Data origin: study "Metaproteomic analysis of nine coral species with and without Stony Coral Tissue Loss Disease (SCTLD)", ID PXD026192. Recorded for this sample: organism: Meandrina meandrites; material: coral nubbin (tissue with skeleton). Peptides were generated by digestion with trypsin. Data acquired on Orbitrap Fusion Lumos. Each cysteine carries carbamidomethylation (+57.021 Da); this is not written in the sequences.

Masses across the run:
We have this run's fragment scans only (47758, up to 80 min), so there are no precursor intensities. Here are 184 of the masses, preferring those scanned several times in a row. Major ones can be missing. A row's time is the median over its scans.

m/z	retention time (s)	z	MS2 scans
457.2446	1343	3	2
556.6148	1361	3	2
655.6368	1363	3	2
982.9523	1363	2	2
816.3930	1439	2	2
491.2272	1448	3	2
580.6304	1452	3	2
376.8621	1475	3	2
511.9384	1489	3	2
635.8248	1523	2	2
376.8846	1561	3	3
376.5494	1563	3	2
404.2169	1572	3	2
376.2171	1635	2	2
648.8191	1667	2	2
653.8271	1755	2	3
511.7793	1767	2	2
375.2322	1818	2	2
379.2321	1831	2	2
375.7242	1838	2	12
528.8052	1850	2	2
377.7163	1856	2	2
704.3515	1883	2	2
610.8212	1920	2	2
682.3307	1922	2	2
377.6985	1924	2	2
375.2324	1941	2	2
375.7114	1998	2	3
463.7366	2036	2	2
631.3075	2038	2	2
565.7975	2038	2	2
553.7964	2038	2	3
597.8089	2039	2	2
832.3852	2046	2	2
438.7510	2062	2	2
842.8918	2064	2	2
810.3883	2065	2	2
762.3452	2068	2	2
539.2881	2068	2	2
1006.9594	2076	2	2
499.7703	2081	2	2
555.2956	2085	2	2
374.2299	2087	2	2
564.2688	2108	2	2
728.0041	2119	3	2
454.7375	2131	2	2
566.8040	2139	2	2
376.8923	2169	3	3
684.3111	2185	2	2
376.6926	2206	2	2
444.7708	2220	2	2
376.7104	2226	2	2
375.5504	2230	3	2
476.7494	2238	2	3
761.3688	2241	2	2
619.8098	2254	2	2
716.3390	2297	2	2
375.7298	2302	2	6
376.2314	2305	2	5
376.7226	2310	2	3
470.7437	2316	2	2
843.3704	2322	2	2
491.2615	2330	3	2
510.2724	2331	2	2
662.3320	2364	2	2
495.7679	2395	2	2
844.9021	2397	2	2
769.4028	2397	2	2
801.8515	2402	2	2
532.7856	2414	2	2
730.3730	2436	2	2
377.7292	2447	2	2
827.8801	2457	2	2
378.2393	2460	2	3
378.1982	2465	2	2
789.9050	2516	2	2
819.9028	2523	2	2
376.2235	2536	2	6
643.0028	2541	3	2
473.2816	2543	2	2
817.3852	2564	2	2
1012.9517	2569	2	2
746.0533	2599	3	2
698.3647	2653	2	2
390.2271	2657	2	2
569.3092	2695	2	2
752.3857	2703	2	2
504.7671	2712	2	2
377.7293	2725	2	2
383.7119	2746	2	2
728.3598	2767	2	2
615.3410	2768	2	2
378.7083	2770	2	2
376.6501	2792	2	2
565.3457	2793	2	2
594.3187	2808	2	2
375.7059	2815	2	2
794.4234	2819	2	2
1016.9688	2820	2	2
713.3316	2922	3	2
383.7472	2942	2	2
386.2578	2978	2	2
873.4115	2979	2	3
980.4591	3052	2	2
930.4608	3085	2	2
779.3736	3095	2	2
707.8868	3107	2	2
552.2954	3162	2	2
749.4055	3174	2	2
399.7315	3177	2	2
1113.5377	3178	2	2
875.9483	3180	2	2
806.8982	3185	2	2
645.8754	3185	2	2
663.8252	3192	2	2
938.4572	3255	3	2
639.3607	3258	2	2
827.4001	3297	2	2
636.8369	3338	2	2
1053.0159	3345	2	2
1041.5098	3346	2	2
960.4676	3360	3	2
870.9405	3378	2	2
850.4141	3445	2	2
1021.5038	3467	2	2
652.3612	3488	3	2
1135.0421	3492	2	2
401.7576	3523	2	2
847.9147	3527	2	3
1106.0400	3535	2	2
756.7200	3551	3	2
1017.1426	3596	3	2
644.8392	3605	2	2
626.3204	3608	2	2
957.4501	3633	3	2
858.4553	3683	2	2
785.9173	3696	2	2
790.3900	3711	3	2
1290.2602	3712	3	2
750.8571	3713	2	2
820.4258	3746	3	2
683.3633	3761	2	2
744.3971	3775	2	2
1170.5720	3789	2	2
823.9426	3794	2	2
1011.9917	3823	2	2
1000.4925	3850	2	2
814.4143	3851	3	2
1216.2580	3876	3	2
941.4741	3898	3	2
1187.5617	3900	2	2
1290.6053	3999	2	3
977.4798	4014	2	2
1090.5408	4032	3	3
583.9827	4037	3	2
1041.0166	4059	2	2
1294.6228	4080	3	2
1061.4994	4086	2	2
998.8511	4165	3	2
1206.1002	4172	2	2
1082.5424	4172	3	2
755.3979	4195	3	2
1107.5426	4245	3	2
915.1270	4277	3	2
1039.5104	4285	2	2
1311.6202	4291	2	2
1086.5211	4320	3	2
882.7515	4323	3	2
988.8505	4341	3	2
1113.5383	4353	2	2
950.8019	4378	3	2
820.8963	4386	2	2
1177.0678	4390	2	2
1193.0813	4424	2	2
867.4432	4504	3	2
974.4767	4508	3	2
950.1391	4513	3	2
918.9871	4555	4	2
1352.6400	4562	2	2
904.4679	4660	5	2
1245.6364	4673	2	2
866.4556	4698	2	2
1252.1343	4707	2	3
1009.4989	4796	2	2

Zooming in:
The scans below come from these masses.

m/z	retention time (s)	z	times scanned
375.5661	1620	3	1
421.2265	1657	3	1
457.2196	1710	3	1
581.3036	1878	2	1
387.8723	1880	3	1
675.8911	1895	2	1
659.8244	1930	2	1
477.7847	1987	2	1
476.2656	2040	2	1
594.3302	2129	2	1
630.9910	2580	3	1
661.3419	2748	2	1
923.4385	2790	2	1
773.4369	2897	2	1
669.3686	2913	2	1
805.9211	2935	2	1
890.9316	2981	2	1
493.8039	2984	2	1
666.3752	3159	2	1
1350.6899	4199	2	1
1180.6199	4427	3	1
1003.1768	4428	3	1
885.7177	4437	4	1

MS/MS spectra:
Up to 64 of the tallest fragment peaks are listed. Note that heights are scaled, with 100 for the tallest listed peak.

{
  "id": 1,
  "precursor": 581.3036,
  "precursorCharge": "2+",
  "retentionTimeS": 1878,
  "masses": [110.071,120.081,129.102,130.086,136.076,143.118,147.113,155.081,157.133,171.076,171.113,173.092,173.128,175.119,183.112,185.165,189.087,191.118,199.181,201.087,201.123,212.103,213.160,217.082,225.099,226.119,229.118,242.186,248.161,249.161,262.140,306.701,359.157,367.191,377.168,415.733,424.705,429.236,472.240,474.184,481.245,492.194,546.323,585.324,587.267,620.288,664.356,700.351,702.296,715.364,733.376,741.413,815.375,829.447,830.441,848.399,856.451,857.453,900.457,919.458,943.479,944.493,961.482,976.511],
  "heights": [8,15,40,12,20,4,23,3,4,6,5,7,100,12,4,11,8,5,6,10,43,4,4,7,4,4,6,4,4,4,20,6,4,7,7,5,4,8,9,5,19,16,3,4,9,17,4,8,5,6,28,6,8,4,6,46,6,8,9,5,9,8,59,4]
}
Hits: {"SIIDLKDDDK": "almost certain, 99%"}
Peak assignments:
y1-18 129.102
y1-17 130.086
y1 147.113
a2 173.128
b2-18 183.112
b2 201.123
internal-ID 229.118
internal-LK 242.186
y2 262.140
y3-18 359.157
y6^2 367.191
y3 377.168
y7^2 424.705
b4 429.236
y8-18^2 472.240
y4-18 474.184
y8^2 481.245
y4 492.194
y5 620.288
y6-18 715.364
y6 733.376
y7 848.399
y8-18 943.479
y8 961.482

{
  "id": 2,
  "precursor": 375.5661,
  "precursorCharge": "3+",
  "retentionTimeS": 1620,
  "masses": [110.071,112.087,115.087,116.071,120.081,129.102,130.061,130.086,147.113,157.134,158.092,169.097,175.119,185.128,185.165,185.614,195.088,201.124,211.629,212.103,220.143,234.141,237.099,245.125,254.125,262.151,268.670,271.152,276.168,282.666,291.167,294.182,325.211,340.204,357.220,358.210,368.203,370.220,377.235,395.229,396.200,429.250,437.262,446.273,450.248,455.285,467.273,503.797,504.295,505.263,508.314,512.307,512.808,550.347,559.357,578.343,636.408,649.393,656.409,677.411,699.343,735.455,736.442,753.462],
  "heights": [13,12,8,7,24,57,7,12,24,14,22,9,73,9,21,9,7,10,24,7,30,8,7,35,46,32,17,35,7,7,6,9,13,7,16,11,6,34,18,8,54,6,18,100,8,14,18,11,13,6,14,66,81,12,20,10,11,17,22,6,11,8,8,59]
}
Hits: {"VNRPPIALSR isolated at M+2": "almost certain, 99%"}
Peak assignments:
imm R-17 112.087
internal-IA-28 157.134
y1-17 158.092
y1 175.119
internal-IA 185.128
b3^2 185.614
internal-LS 201.124
b4^2 234.141
y2-17 245.125
y2 262.151
internal-NR 271.152
b5^2 282.666
y3-17 358.210
internal-NRP 368.203
b3 370.220
y7^2 377.235
y4-17 429.250
y4 446.273
b4-17 450.248
y8^2 455.285
b4 467.273
y9-17^2 503.797
y9-17^2 13C 504.295
y9^2 512.307
y9^2 13C 512.808
y5 559.357
y6 656.409
b6 677.411
y7-18 735.455
y7-17 736.442
y7 753.462

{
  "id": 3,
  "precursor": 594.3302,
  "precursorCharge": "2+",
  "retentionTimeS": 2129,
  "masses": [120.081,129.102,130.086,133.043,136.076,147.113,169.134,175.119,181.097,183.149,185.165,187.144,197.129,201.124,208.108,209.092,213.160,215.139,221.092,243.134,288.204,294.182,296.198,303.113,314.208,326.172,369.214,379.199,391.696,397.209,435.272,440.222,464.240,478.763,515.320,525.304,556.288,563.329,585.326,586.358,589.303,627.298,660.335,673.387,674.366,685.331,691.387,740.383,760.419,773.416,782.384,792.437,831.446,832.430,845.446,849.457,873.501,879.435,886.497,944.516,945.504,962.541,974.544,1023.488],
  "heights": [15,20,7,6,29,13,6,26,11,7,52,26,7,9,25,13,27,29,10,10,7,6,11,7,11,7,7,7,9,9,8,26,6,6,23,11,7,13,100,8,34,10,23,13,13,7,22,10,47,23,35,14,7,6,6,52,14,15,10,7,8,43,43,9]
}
Hits: {"QPIGTQQFIR": "almost certain, 99%"}
Peak assignments:
imm F 120.081
y1 175.119
b2-18 208.108
b2-17 209.092
y2 288.204
internal-PIGT 369.214
b4-17 379.199
y3 435.272
y4 563.329
prec-18^2 585.326
y5-17 674.366
y5 691.387
y6 792.437
y7-18 831.446
y7-17 832.430
y7 849.457
y8 962.541

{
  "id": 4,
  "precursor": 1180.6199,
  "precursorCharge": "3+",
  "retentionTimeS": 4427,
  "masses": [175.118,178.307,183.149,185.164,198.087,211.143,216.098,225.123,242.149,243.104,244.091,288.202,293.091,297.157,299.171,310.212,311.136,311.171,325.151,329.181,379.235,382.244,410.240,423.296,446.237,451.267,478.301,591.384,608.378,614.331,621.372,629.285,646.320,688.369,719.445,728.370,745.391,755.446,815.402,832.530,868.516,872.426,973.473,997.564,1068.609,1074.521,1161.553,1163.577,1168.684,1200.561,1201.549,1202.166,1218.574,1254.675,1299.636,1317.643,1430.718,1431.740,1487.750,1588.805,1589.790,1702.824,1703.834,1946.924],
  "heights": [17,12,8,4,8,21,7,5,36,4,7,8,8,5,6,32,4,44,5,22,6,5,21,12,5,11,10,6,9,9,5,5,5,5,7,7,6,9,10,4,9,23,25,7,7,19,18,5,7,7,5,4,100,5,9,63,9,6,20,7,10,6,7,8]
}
Hits: {"IQSVPLVIGQFLEAVDQNTGIVGSTTGSNYYIR": "almost certain, 99%"}
Peak assignments:
y1 175.118
internal-PL-28 183.149
internal-QS-18 198.087
internal-PL 211.143
internal-QS 216.098
b2-17 225.123
b2 242.149
internal-DQ 244.091
y2 288.202
internal-IGQ 299.171
internal-VPL 310.212
b3-18 311.171
b3 329.181
b4-18 410.240
internal-PLVI 423.296
internal-IGQF 446.237
y3 451.267
internal-PLVIGQ 608.378
y4 614.331
b7-18 719.445
y5 728.370
y6 815.402
b8-18 832.530
y7 872.426
y8 973.473
y9 1074.521
y10 1161.553
y11-18 1200.561
y11-17 1201.549
y11 1218.574
y12-18 1299.636
y12 1317.643
y13 1430.718
y14 1487.750
y15 1588.805
y16 1702.824
y16 13C 1703.834

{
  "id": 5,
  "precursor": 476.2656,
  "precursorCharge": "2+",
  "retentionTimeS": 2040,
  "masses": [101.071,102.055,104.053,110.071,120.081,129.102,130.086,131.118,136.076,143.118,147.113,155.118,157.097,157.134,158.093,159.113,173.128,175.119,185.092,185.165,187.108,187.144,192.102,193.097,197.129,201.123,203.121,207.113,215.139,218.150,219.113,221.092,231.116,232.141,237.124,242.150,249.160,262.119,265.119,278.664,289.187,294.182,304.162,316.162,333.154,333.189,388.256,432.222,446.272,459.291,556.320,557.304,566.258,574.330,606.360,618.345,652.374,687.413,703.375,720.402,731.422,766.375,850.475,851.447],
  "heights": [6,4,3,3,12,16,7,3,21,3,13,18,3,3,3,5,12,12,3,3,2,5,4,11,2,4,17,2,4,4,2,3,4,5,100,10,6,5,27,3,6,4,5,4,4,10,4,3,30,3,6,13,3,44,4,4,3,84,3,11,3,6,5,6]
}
Hits: {"TYLQLTGR": "almost certain, 99%"}
Peak assignments:
imm Q 101.071
imm Y 136.076
y1-17 158.093
y1 175.119
internal-LT-28 187.144
internal-LT-18 197.129
internal-LT 215.139
y2 232.141
a2 237.124
internal-LQ 242.150
b2 265.119
y5-18^2 278.664
y3-17 316.162
y3 333.189
y4 446.272
y5-18 556.320
y5-17 557.304
y5 574.330
y6 687.413
y7 850.475

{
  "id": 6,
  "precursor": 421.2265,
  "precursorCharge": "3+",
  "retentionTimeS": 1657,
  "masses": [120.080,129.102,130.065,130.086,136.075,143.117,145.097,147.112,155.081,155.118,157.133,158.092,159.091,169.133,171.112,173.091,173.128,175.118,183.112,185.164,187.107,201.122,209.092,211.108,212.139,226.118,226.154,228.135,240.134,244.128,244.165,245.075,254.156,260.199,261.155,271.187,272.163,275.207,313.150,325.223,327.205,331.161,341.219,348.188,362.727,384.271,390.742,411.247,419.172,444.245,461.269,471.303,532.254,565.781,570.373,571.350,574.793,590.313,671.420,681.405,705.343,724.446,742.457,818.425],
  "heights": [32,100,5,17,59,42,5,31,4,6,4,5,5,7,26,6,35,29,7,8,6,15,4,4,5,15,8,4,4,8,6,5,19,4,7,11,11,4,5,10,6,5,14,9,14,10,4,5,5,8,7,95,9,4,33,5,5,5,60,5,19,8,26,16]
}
Hits: {"LSDKIDELSNK": "almost certain, 99%"}
Peak assignments:
y1-18 129.102
y1-17 130.086
y1 147.112
a2 173.128
b2-18 183.112
b2 201.122
y2-17 244.128
y2 261.155
y3-17 331.161
y3 348.188
b4 444.245
y4 461.269
y10^2 574.793
y5 590.313
y6 705.343
y7 818.425

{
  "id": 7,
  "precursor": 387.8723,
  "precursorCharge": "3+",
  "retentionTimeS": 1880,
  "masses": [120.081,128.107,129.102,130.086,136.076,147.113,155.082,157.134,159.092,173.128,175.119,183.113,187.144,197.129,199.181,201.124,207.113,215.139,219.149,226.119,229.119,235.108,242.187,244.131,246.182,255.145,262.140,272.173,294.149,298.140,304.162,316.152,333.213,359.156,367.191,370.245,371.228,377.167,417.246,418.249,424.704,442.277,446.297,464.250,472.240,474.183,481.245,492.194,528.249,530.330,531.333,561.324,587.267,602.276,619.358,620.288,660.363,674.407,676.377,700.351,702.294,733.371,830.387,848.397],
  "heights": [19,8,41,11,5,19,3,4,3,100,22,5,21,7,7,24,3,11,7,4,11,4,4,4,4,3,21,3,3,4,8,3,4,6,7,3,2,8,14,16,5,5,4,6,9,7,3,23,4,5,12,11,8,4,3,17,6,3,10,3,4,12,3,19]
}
Same neutral mass as scan 1, in a different charge state and at about the same time. Recurring here: that scan's y3, y4, y5, y6, y6^2, y7, y7^2 and y8^2.
Hits: {"SIIDLKDDDK": "almost certain, 99%"}
Peak assignments:
y1-18 129.102
y1-17 130.086
y1 147.113
a2 173.128
b2-18 183.113
b2 201.124
internal-ID 229.119
internal-LK 242.187
y2-18 244.131
y2 262.140
y3-18 359.156
y6^2 367.191
y3 377.167
y7^2 424.704
y8-18^2 472.240
y4-18 474.183
y8^2 481.245
y4 492.194
y5-18 602.276
y5 620.288
y6 733.371
y7-18 830.387
y7 848.397

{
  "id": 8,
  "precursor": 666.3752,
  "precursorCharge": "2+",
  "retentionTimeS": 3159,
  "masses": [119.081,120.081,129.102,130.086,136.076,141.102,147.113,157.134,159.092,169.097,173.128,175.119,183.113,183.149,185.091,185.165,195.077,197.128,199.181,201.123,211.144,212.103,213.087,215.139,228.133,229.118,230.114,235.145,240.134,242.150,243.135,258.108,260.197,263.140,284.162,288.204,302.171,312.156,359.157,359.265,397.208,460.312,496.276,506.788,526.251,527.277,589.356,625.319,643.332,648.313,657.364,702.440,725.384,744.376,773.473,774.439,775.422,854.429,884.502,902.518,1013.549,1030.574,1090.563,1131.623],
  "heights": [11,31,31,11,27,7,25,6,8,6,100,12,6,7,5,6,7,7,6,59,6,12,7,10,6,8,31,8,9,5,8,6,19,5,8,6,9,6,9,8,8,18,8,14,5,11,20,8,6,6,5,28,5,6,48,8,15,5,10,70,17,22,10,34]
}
Hits: {"SLTQEALETVLK": "almost certain, 99%"}
Peak assignments:
y1-18 129.102
y1-17 130.086
y1 147.113
a2 173.128
b2-18 183.113
internal-LT-18 197.128
b2 201.123
internal-TQ-18 212.103
internal-LT 215.139
internal-TQ 230.114
internal-LE 243.135
internal-QE 258.108
y2 260.197
b3-18 284.162
b3 302.171
internal-TQE 359.157
y3 359.265
y4 460.312
y9-18^2 506.788
y5 589.356
prec-18^2 657.364
y6 702.440
b7-18 725.384
y7 773.473
b8-18 854.429
y8-18 884.502
y8 902.518
y9-17 1013.549
y9 1030.574
y10 1131.623

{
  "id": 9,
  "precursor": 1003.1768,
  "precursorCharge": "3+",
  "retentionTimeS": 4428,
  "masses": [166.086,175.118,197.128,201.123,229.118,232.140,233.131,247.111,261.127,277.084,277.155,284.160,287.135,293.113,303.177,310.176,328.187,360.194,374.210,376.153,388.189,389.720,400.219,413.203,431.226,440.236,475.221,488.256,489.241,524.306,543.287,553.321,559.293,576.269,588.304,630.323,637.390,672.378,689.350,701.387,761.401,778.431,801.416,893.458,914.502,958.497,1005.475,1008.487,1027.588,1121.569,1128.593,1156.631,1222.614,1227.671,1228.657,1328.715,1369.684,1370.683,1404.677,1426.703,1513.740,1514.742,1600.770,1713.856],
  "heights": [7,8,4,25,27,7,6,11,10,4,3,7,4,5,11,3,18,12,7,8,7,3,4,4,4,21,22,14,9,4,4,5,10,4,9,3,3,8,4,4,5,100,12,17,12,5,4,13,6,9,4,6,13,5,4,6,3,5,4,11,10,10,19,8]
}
Hits: not identified

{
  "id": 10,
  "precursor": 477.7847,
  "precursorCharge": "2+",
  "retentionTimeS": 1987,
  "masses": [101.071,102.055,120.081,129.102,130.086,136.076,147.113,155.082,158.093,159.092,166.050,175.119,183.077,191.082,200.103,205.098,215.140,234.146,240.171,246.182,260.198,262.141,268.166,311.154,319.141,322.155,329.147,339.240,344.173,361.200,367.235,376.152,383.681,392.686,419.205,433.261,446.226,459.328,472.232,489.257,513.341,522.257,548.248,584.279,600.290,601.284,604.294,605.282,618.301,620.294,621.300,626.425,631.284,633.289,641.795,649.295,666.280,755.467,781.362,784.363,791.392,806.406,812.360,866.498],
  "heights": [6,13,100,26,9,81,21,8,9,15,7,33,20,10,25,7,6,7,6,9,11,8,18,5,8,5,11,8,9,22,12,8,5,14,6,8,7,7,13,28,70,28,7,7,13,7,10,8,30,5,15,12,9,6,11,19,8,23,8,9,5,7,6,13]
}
Hits: {"AQEIPGIVK": "highly likely, 85%"}
Peak assignments:
imm Q 101.071
imm E 102.055
y1-18 129.102
y1-17 130.086
y1 147.113
b2-17 183.077
b2 200.103
y2 246.182
internal-IPG 268.166
b3 329.147
internal-PGIV 367.235
y8-18^2 433.261
y5 513.341
b5-17 522.257
y6 626.425
y7 755.467
y8-17 866.498

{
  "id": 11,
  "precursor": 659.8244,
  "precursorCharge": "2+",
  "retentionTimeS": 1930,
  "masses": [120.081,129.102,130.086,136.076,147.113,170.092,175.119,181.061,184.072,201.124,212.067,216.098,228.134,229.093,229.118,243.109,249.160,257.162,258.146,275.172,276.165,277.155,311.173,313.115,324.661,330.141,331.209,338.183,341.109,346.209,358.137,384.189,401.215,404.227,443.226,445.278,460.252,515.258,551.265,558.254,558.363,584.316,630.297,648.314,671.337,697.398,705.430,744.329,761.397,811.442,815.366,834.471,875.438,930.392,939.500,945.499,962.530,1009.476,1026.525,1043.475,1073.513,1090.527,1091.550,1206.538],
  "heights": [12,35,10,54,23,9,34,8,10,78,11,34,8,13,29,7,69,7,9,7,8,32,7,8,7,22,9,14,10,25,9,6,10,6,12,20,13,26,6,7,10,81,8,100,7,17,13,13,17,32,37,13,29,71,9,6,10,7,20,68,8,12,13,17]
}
Hits: {"DISQNLPM[+15.9949]QTR": "almost certain, 99%"}
Peak assignments:
y1 175.119
a2 201.124
b2 229.118
y2 276.165
y5^2 324.661
internal-SQN 330.141
y3 404.227
internal-ISQN 443.226
y4 551.265
b5 558.254
y5-64 584.316
y5-18 630.297
y5 648.314
b6 671.337
y6-64 697.398
y6 761.397
y7-64 811.442
y7 875.438
y8-64 939.500
b9 1043.475
y9-17 1073.513
y9 1090.527

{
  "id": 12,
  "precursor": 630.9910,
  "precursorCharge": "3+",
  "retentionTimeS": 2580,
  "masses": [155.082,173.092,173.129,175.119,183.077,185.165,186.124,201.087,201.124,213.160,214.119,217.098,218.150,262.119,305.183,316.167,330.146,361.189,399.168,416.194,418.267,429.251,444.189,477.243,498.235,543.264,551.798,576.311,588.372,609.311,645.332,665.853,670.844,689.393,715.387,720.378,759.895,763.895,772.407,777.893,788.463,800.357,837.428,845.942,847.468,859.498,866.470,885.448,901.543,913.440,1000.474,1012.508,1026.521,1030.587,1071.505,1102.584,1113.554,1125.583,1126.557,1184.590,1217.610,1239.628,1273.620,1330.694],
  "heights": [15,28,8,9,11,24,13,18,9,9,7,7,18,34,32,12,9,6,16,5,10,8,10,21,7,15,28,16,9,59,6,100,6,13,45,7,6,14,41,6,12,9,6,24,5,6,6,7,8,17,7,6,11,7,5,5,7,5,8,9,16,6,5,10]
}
Hits: {"EAFNVIDQDRDGIISAK": "almost certain, 99%"}
Peak assignments:
a2 173.092
b2-18 183.077
internal-VI-28 185.165
internal-NV-28 186.124
b2 201.087
y2-17 201.124
internal-VI 213.160
internal-NV 214.119
y2 218.150
internal-FN 262.119
y3 305.183
b3-18 330.146
internal-FNV 361.189
y4 418.267
b4-18 444.189
y10^2 551.798
y6 588.372
y11^2 609.311
y12^2 665.853
y13^2 715.387
y14-17^2 763.895
y14^2 772.407
y15-17^2 837.428
y15^2 845.942
y8 859.498
y10 1102.584
y11 1217.610
y12 1330.694

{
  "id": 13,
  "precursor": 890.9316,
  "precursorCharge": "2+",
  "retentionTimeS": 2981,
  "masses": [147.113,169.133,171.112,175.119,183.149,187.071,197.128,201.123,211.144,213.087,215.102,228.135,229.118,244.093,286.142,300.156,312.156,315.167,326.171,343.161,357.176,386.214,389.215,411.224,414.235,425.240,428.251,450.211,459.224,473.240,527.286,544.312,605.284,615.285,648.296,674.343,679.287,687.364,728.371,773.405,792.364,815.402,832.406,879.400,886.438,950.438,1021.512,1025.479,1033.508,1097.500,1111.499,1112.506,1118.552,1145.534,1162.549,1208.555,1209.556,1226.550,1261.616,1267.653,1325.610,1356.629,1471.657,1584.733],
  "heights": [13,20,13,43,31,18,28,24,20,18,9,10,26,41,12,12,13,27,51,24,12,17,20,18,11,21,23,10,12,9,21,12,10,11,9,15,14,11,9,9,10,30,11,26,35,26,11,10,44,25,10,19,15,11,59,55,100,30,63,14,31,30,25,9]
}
Hits: {"IGEGVVEFASLNDM[+15.9949]QR": "almost certain, 99%"}
Peak assignments:
b2 171.112
y1 175.119
internal-GEG 244.093
internal-EGV 286.142
b3 300.156
internal-SLN 315.167
internal-LND 343.161
b4 357.176
y3-64 386.214
y3 450.211
y5-64 615.285
y5 679.287
y6-64 728.371
y6 792.364
y7-64 815.402
y7 879.400
y8-64 886.438
y8 950.438
y9-64 1033.508
y9 1097.500
y10-64 1162.549
y10 1226.550
y11-64 1261.616
y11 1325.610

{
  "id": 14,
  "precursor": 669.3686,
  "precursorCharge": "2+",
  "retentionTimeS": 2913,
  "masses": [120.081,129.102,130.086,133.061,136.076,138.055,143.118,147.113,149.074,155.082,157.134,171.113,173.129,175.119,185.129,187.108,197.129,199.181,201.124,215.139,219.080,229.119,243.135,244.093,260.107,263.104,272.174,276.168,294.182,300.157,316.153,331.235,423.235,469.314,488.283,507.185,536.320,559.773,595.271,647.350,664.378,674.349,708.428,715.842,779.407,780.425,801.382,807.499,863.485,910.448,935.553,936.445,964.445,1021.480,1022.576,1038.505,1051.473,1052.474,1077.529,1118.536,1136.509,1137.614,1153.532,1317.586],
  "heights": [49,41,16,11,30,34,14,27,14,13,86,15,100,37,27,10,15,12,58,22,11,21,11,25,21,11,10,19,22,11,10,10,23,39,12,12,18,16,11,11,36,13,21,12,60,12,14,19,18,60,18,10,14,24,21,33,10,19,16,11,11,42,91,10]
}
Hits: {"SLDSGAVYTLALK": "almost certain, 99%"}
Peak assignments:
y1-18 129.102
y1-17 130.086
imm Y 136.076
y1 147.113
a2 173.129
b2 201.124
b3 316.153
y3 331.235
y6 708.428
y7 807.499
y9 935.553
y11 1137.614

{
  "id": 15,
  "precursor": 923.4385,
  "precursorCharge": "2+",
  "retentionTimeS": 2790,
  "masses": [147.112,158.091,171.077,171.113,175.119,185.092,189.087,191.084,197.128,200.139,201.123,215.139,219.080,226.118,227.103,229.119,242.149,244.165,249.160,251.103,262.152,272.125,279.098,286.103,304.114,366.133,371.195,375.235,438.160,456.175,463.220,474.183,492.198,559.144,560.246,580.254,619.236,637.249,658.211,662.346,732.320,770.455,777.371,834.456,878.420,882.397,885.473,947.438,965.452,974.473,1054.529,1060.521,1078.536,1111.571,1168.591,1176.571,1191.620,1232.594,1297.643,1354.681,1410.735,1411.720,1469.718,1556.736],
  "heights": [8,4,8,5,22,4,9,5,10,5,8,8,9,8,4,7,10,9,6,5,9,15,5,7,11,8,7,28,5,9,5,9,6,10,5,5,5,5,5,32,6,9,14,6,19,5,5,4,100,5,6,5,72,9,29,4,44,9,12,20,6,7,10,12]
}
Hits: {"STTSN[+0.9840]YLISTDATDLSR": "almost certain, 99%"}
Peak assignments:
y1-17 158.091
b2-18 171.077
y1 175.119
b2 189.087
internal-IS 201.123
internal-DL 229.119
internal-N[+0.9840]Y-28 251.103
y2 262.152
b3-18 272.125
internal-N[+0.9840]Y 279.098
internal-TSN[+0.9840]-18 286.103
internal-TSN[+0.9840] 304.114
y3 375.235
b5-18 474.183
b5 492.198
b6-18 637.249
y6 662.346
y7 777.371
y8 878.420
y9-18 947.438
y9 965.452
y10-18 1060.521
y10 1078.536
y11 1191.620
y12 1354.681
y13 1469.718
y14 1556.736

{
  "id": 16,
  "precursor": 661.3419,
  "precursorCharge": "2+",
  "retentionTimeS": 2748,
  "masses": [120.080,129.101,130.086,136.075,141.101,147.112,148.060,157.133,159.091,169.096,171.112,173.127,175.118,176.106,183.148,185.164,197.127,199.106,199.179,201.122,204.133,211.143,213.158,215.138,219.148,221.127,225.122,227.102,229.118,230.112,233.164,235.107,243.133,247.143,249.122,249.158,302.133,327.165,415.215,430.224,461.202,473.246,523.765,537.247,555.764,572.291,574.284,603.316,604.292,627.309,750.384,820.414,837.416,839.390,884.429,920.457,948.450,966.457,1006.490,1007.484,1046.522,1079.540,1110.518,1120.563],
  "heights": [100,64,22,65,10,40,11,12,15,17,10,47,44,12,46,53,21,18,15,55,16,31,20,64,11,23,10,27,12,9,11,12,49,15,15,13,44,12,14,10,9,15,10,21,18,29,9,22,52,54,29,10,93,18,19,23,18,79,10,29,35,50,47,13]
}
Hits: {"ELLESFNNSLR": "almost certain, 99%"}
Peak assignments:
imm F 120.080
y1 175.118
a2 215.138
b2-18 225.122
b2 243.133
b5 572.291
y5 603.316
y6 750.384
y7 837.416
y8-18 948.450
y8 966.457
y9 1079.540

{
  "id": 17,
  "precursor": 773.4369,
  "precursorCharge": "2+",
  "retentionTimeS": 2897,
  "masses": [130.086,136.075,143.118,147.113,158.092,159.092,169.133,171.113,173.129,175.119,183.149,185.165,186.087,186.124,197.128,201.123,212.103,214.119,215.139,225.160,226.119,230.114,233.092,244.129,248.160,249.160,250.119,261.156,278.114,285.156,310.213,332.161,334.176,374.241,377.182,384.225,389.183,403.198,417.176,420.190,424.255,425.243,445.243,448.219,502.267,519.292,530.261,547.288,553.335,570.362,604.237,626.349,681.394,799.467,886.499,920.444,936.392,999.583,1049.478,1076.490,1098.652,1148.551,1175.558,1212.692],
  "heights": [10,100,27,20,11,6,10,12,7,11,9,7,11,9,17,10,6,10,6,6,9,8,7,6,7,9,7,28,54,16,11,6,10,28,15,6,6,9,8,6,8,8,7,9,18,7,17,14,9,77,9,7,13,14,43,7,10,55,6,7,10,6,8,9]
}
Hits: {"GLYNVLSTQPVLNK": "almost certain, 99%"}
Peak assignments:
y1-17 130.086
imm Y 136.075
a2 143.118
y1 147.113
internal-PV-28 169.133
b2 171.113
internal-LS-28 173.129
internal-NV-28 186.124
internal-PV 197.128
internal-LS 201.123
internal-TQ-18 212.103
internal-NV 214.119
internal-QP 226.119
internal-TQ 230.114
y2-17 244.129
internal-YN-28 250.119
y2 261.156
internal-YN 278.114
internal-PVL 310.213
b3 334.176
y3 374.241
internal-YNV 377.182
internal-PVLN 424.255
b4 448.219
a5 519.292
b5-17 530.261
b5 547.288
y5-17 553.335
y5 570.362
y6-17 681.394
y7 799.467
y8 886.499
y9 999.583
y10 1098.652
y11 1212.692

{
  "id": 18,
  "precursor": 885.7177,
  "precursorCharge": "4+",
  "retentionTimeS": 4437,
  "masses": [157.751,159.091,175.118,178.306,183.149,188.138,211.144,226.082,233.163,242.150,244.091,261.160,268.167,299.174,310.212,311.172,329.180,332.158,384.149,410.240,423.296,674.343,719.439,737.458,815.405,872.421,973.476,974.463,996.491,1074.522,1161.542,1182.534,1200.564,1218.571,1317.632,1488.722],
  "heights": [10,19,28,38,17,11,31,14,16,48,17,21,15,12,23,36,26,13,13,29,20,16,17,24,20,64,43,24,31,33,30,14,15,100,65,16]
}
Same neutral mass as scan 4, in a different charge state and at about the same time. Shared peaks include that scan's y1, y6, y7, y8, y9, y10, y11 and y12.
Hits: {"IQSVPLVIGQFLEAVDQNTGIVGSTTGSNYYIR": "highly likely, 90%"}
Peak assignments:
y1 175.118
internal-PL-28 183.149
internal-PL 211.144
internal-FL-28 233.163
b2 242.150
internal-DQ 244.091
internal-FL 261.160
internal-VPL 310.212
b3-18 311.172
b3 329.180
b4-18 410.240
internal-PLVI 423.296
b7-18 719.439
b7 737.458
y6 815.405
y7 872.421
y8 973.476
y9 1074.522
y10 1161.542
y11-18 1200.564
y11 1218.571
y12 1317.632

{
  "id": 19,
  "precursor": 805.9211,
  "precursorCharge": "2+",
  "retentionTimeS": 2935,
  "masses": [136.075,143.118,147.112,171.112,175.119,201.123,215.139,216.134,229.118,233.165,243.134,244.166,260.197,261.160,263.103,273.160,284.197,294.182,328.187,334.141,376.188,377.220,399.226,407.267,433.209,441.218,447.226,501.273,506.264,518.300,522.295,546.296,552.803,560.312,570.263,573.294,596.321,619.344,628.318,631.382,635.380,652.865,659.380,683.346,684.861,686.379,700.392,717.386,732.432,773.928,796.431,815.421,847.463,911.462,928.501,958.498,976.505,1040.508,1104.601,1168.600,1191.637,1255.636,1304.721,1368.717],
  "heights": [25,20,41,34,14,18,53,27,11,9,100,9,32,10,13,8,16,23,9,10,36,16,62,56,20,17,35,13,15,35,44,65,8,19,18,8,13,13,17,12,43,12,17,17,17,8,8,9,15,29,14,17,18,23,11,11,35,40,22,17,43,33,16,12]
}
Hits: {"LELSKEDLLEM[+15.9949]FK": "almost certain, 99%"}
Peak assignments:
y1 147.112
a2 215.139
b2 243.134
y2 294.182
y3-64 377.220
y3 441.218
y7-18^2 447.226
y4-64 506.264
y4 570.263
y10-64^2 596.321
y5-64 619.344
y10^2 628.318
y11-64^2 652.865
y5 683.346
y11^2 684.861
b6 700.392
y6-64 732.432
prec-64^2 773.928
y6 796.431
b7 815.421
y7-64 847.463
y7 911.462
b8 928.501
y8-64 976.505
y8 1040.508
y9-64 1104.601
y9 1168.600
y10-64 1191.637
y10 1255.636
y11-64 1304.721
y11 1368.717

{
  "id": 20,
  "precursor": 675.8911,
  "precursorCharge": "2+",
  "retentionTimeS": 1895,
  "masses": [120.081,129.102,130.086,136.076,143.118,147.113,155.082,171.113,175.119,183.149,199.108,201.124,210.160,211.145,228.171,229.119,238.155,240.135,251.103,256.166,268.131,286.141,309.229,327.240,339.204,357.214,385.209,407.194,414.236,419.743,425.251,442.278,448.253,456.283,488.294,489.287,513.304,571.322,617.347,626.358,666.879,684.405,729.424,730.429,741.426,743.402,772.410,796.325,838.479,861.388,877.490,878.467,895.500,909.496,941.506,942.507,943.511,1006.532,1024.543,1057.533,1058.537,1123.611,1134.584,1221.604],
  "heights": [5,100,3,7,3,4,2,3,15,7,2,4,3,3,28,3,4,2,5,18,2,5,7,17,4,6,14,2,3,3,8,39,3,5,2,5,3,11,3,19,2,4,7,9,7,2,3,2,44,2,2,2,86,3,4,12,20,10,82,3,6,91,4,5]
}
Hits: not identified

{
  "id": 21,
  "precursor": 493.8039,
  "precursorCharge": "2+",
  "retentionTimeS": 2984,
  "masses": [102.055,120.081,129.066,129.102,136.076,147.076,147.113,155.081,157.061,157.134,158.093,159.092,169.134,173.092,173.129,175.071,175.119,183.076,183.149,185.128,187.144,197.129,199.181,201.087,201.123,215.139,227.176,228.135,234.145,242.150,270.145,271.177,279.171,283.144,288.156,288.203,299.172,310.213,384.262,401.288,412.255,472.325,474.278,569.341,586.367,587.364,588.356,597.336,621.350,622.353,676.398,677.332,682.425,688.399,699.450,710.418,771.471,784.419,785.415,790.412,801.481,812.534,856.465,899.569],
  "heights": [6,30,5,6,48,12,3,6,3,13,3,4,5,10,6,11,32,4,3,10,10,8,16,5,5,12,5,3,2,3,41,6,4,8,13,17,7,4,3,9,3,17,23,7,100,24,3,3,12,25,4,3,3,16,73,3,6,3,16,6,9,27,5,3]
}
Hits: {"SSLINAIIR": "about even, 50%", "SSLINALLR": "about even, 50%"}
These differ only by I and L, which have the same mass.
Peak assignments, assuming the first:
a2 147.076
b2-18 157.061
internal-AI-28 157.134
y1-17 158.093
internal-SL-28 173.129
b2 175.071
y1 175.119
internal-AI 185.128
internal-LI-28 199.181
internal-SL 201.123
internal-LI 227.176
internal-IN 228.135
b3-18 270.145
y2-17 271.177
b3 288.156
y2 288.203
internal-INA 299.172
y3-17 384.262
y3 401.288
internal-LINA 412.255
y4 472.325
y5-17 569.341
y5 586.367
y6-17 682.425
y6 699.450
y7 812.534
y8 899.569

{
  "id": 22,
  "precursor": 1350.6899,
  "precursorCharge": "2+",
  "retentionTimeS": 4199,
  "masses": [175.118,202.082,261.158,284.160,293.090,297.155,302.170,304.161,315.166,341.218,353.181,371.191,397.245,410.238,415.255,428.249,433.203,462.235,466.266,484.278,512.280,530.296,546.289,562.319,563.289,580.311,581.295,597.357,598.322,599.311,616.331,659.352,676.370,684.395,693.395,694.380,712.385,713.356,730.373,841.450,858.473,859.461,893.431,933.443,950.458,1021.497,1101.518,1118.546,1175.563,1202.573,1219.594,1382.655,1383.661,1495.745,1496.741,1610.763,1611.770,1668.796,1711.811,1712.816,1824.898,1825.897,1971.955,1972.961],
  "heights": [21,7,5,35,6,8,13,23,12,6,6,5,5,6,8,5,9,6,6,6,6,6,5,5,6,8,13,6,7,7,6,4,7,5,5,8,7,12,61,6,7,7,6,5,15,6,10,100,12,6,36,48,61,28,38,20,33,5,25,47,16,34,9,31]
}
Hits: {"STLLNSLFLTDIYTPAAYPSVEER": "almost certain, 99%"}
Peak assignments:
y1 175.118
internal-NS 202.082
internal-LF 261.158
b3-18 284.160
internal-LNS-18 297.155
b3 302.170
y2 304.161
internal-LNS 315.166
internal-LLN 341.218
b4-18 397.245
b4 415.255
internal-LLNS 428.249
y3 433.203
internal-NSLF 462.235
b6-18 598.322
b6-17 599.311
b6 616.331
b7-17 712.385
b8-18 858.473
b8-17 859.461
y8 950.458
y9 1021.497
y10-17 1101.518
y10 1118.546
y11-17 1202.573
y11 1219.594
y12 1382.655
y12 13C 1383.661
y13 1495.745
y13 13C 1496.741
y14 1610.763
y14 13C 1611.770
y15 1711.811
y15 13C 1712.816
y16 1824.898
y16 13C 1825.897
y17 1971.955

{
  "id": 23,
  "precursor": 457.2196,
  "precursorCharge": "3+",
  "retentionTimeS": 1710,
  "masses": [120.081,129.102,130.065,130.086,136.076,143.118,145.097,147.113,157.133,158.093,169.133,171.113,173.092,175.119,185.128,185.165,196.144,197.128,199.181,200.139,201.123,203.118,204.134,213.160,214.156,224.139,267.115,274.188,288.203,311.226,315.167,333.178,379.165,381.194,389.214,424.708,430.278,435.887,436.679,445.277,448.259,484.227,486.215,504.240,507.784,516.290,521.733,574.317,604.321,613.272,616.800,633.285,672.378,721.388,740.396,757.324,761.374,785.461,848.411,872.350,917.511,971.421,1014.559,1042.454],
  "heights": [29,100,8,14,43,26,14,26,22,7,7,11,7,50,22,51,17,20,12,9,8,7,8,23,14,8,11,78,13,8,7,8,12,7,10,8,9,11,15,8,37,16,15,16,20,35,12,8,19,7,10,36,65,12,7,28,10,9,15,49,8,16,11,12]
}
Hits: {"M[+15.9949]FNLSKEDDVR": "almost certain, 99%"}
Peak assignments:
imm F 120.081
y1-17 158.093
y1 175.119
a2 267.115
y2 274.188
internal-NLS 315.167
y6^2 381.194
y3 389.214
y7^2 424.708
prec-64^3 435.887
y4 504.240
y5 633.285
y6 761.374
y7 848.411

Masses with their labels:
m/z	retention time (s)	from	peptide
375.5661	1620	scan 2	VNRPPIALSR isolated at M+2
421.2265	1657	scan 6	LSDKIDELSNK
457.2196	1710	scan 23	M[+15.9949]FNLSKEDDVR
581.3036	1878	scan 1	SIIDLKDDDK
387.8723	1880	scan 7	SIIDLKDDDK
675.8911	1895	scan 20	unlabelled
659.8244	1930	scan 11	DISQNLPM[+15.9949]QTR
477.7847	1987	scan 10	AQEIPGIVK
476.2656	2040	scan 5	TYLQLTGR
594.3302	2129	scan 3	QPIGTQQFIR
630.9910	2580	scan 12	EAFNVIDQDRDGIISAK
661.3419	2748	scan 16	ELLESFNNSLR
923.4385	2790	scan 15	STTSN[+0.9840]YLISTDATDLSR
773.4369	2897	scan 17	GLYNVLSTQPVLNK
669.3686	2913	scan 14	SLDSGAVYTLALK
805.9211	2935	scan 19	LELSKEDLLEM[+15.9949]FK
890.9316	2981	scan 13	IGEGVVEFASLNDM[+15.9949]QR
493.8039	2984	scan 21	SSLINAIIR (I or L uncertain)
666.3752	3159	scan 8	SLTQEALETVLK
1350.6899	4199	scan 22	STLLNSLFLTDIYTPAAYPSVEER
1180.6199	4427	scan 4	IQSVPLVIGQFLEAVDQNTGIVGSTTGSNYYIR
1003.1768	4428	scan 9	unlabelled
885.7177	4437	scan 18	IQSVPLVIGQFLEAVDQNTGIVGSTTGSNYYIR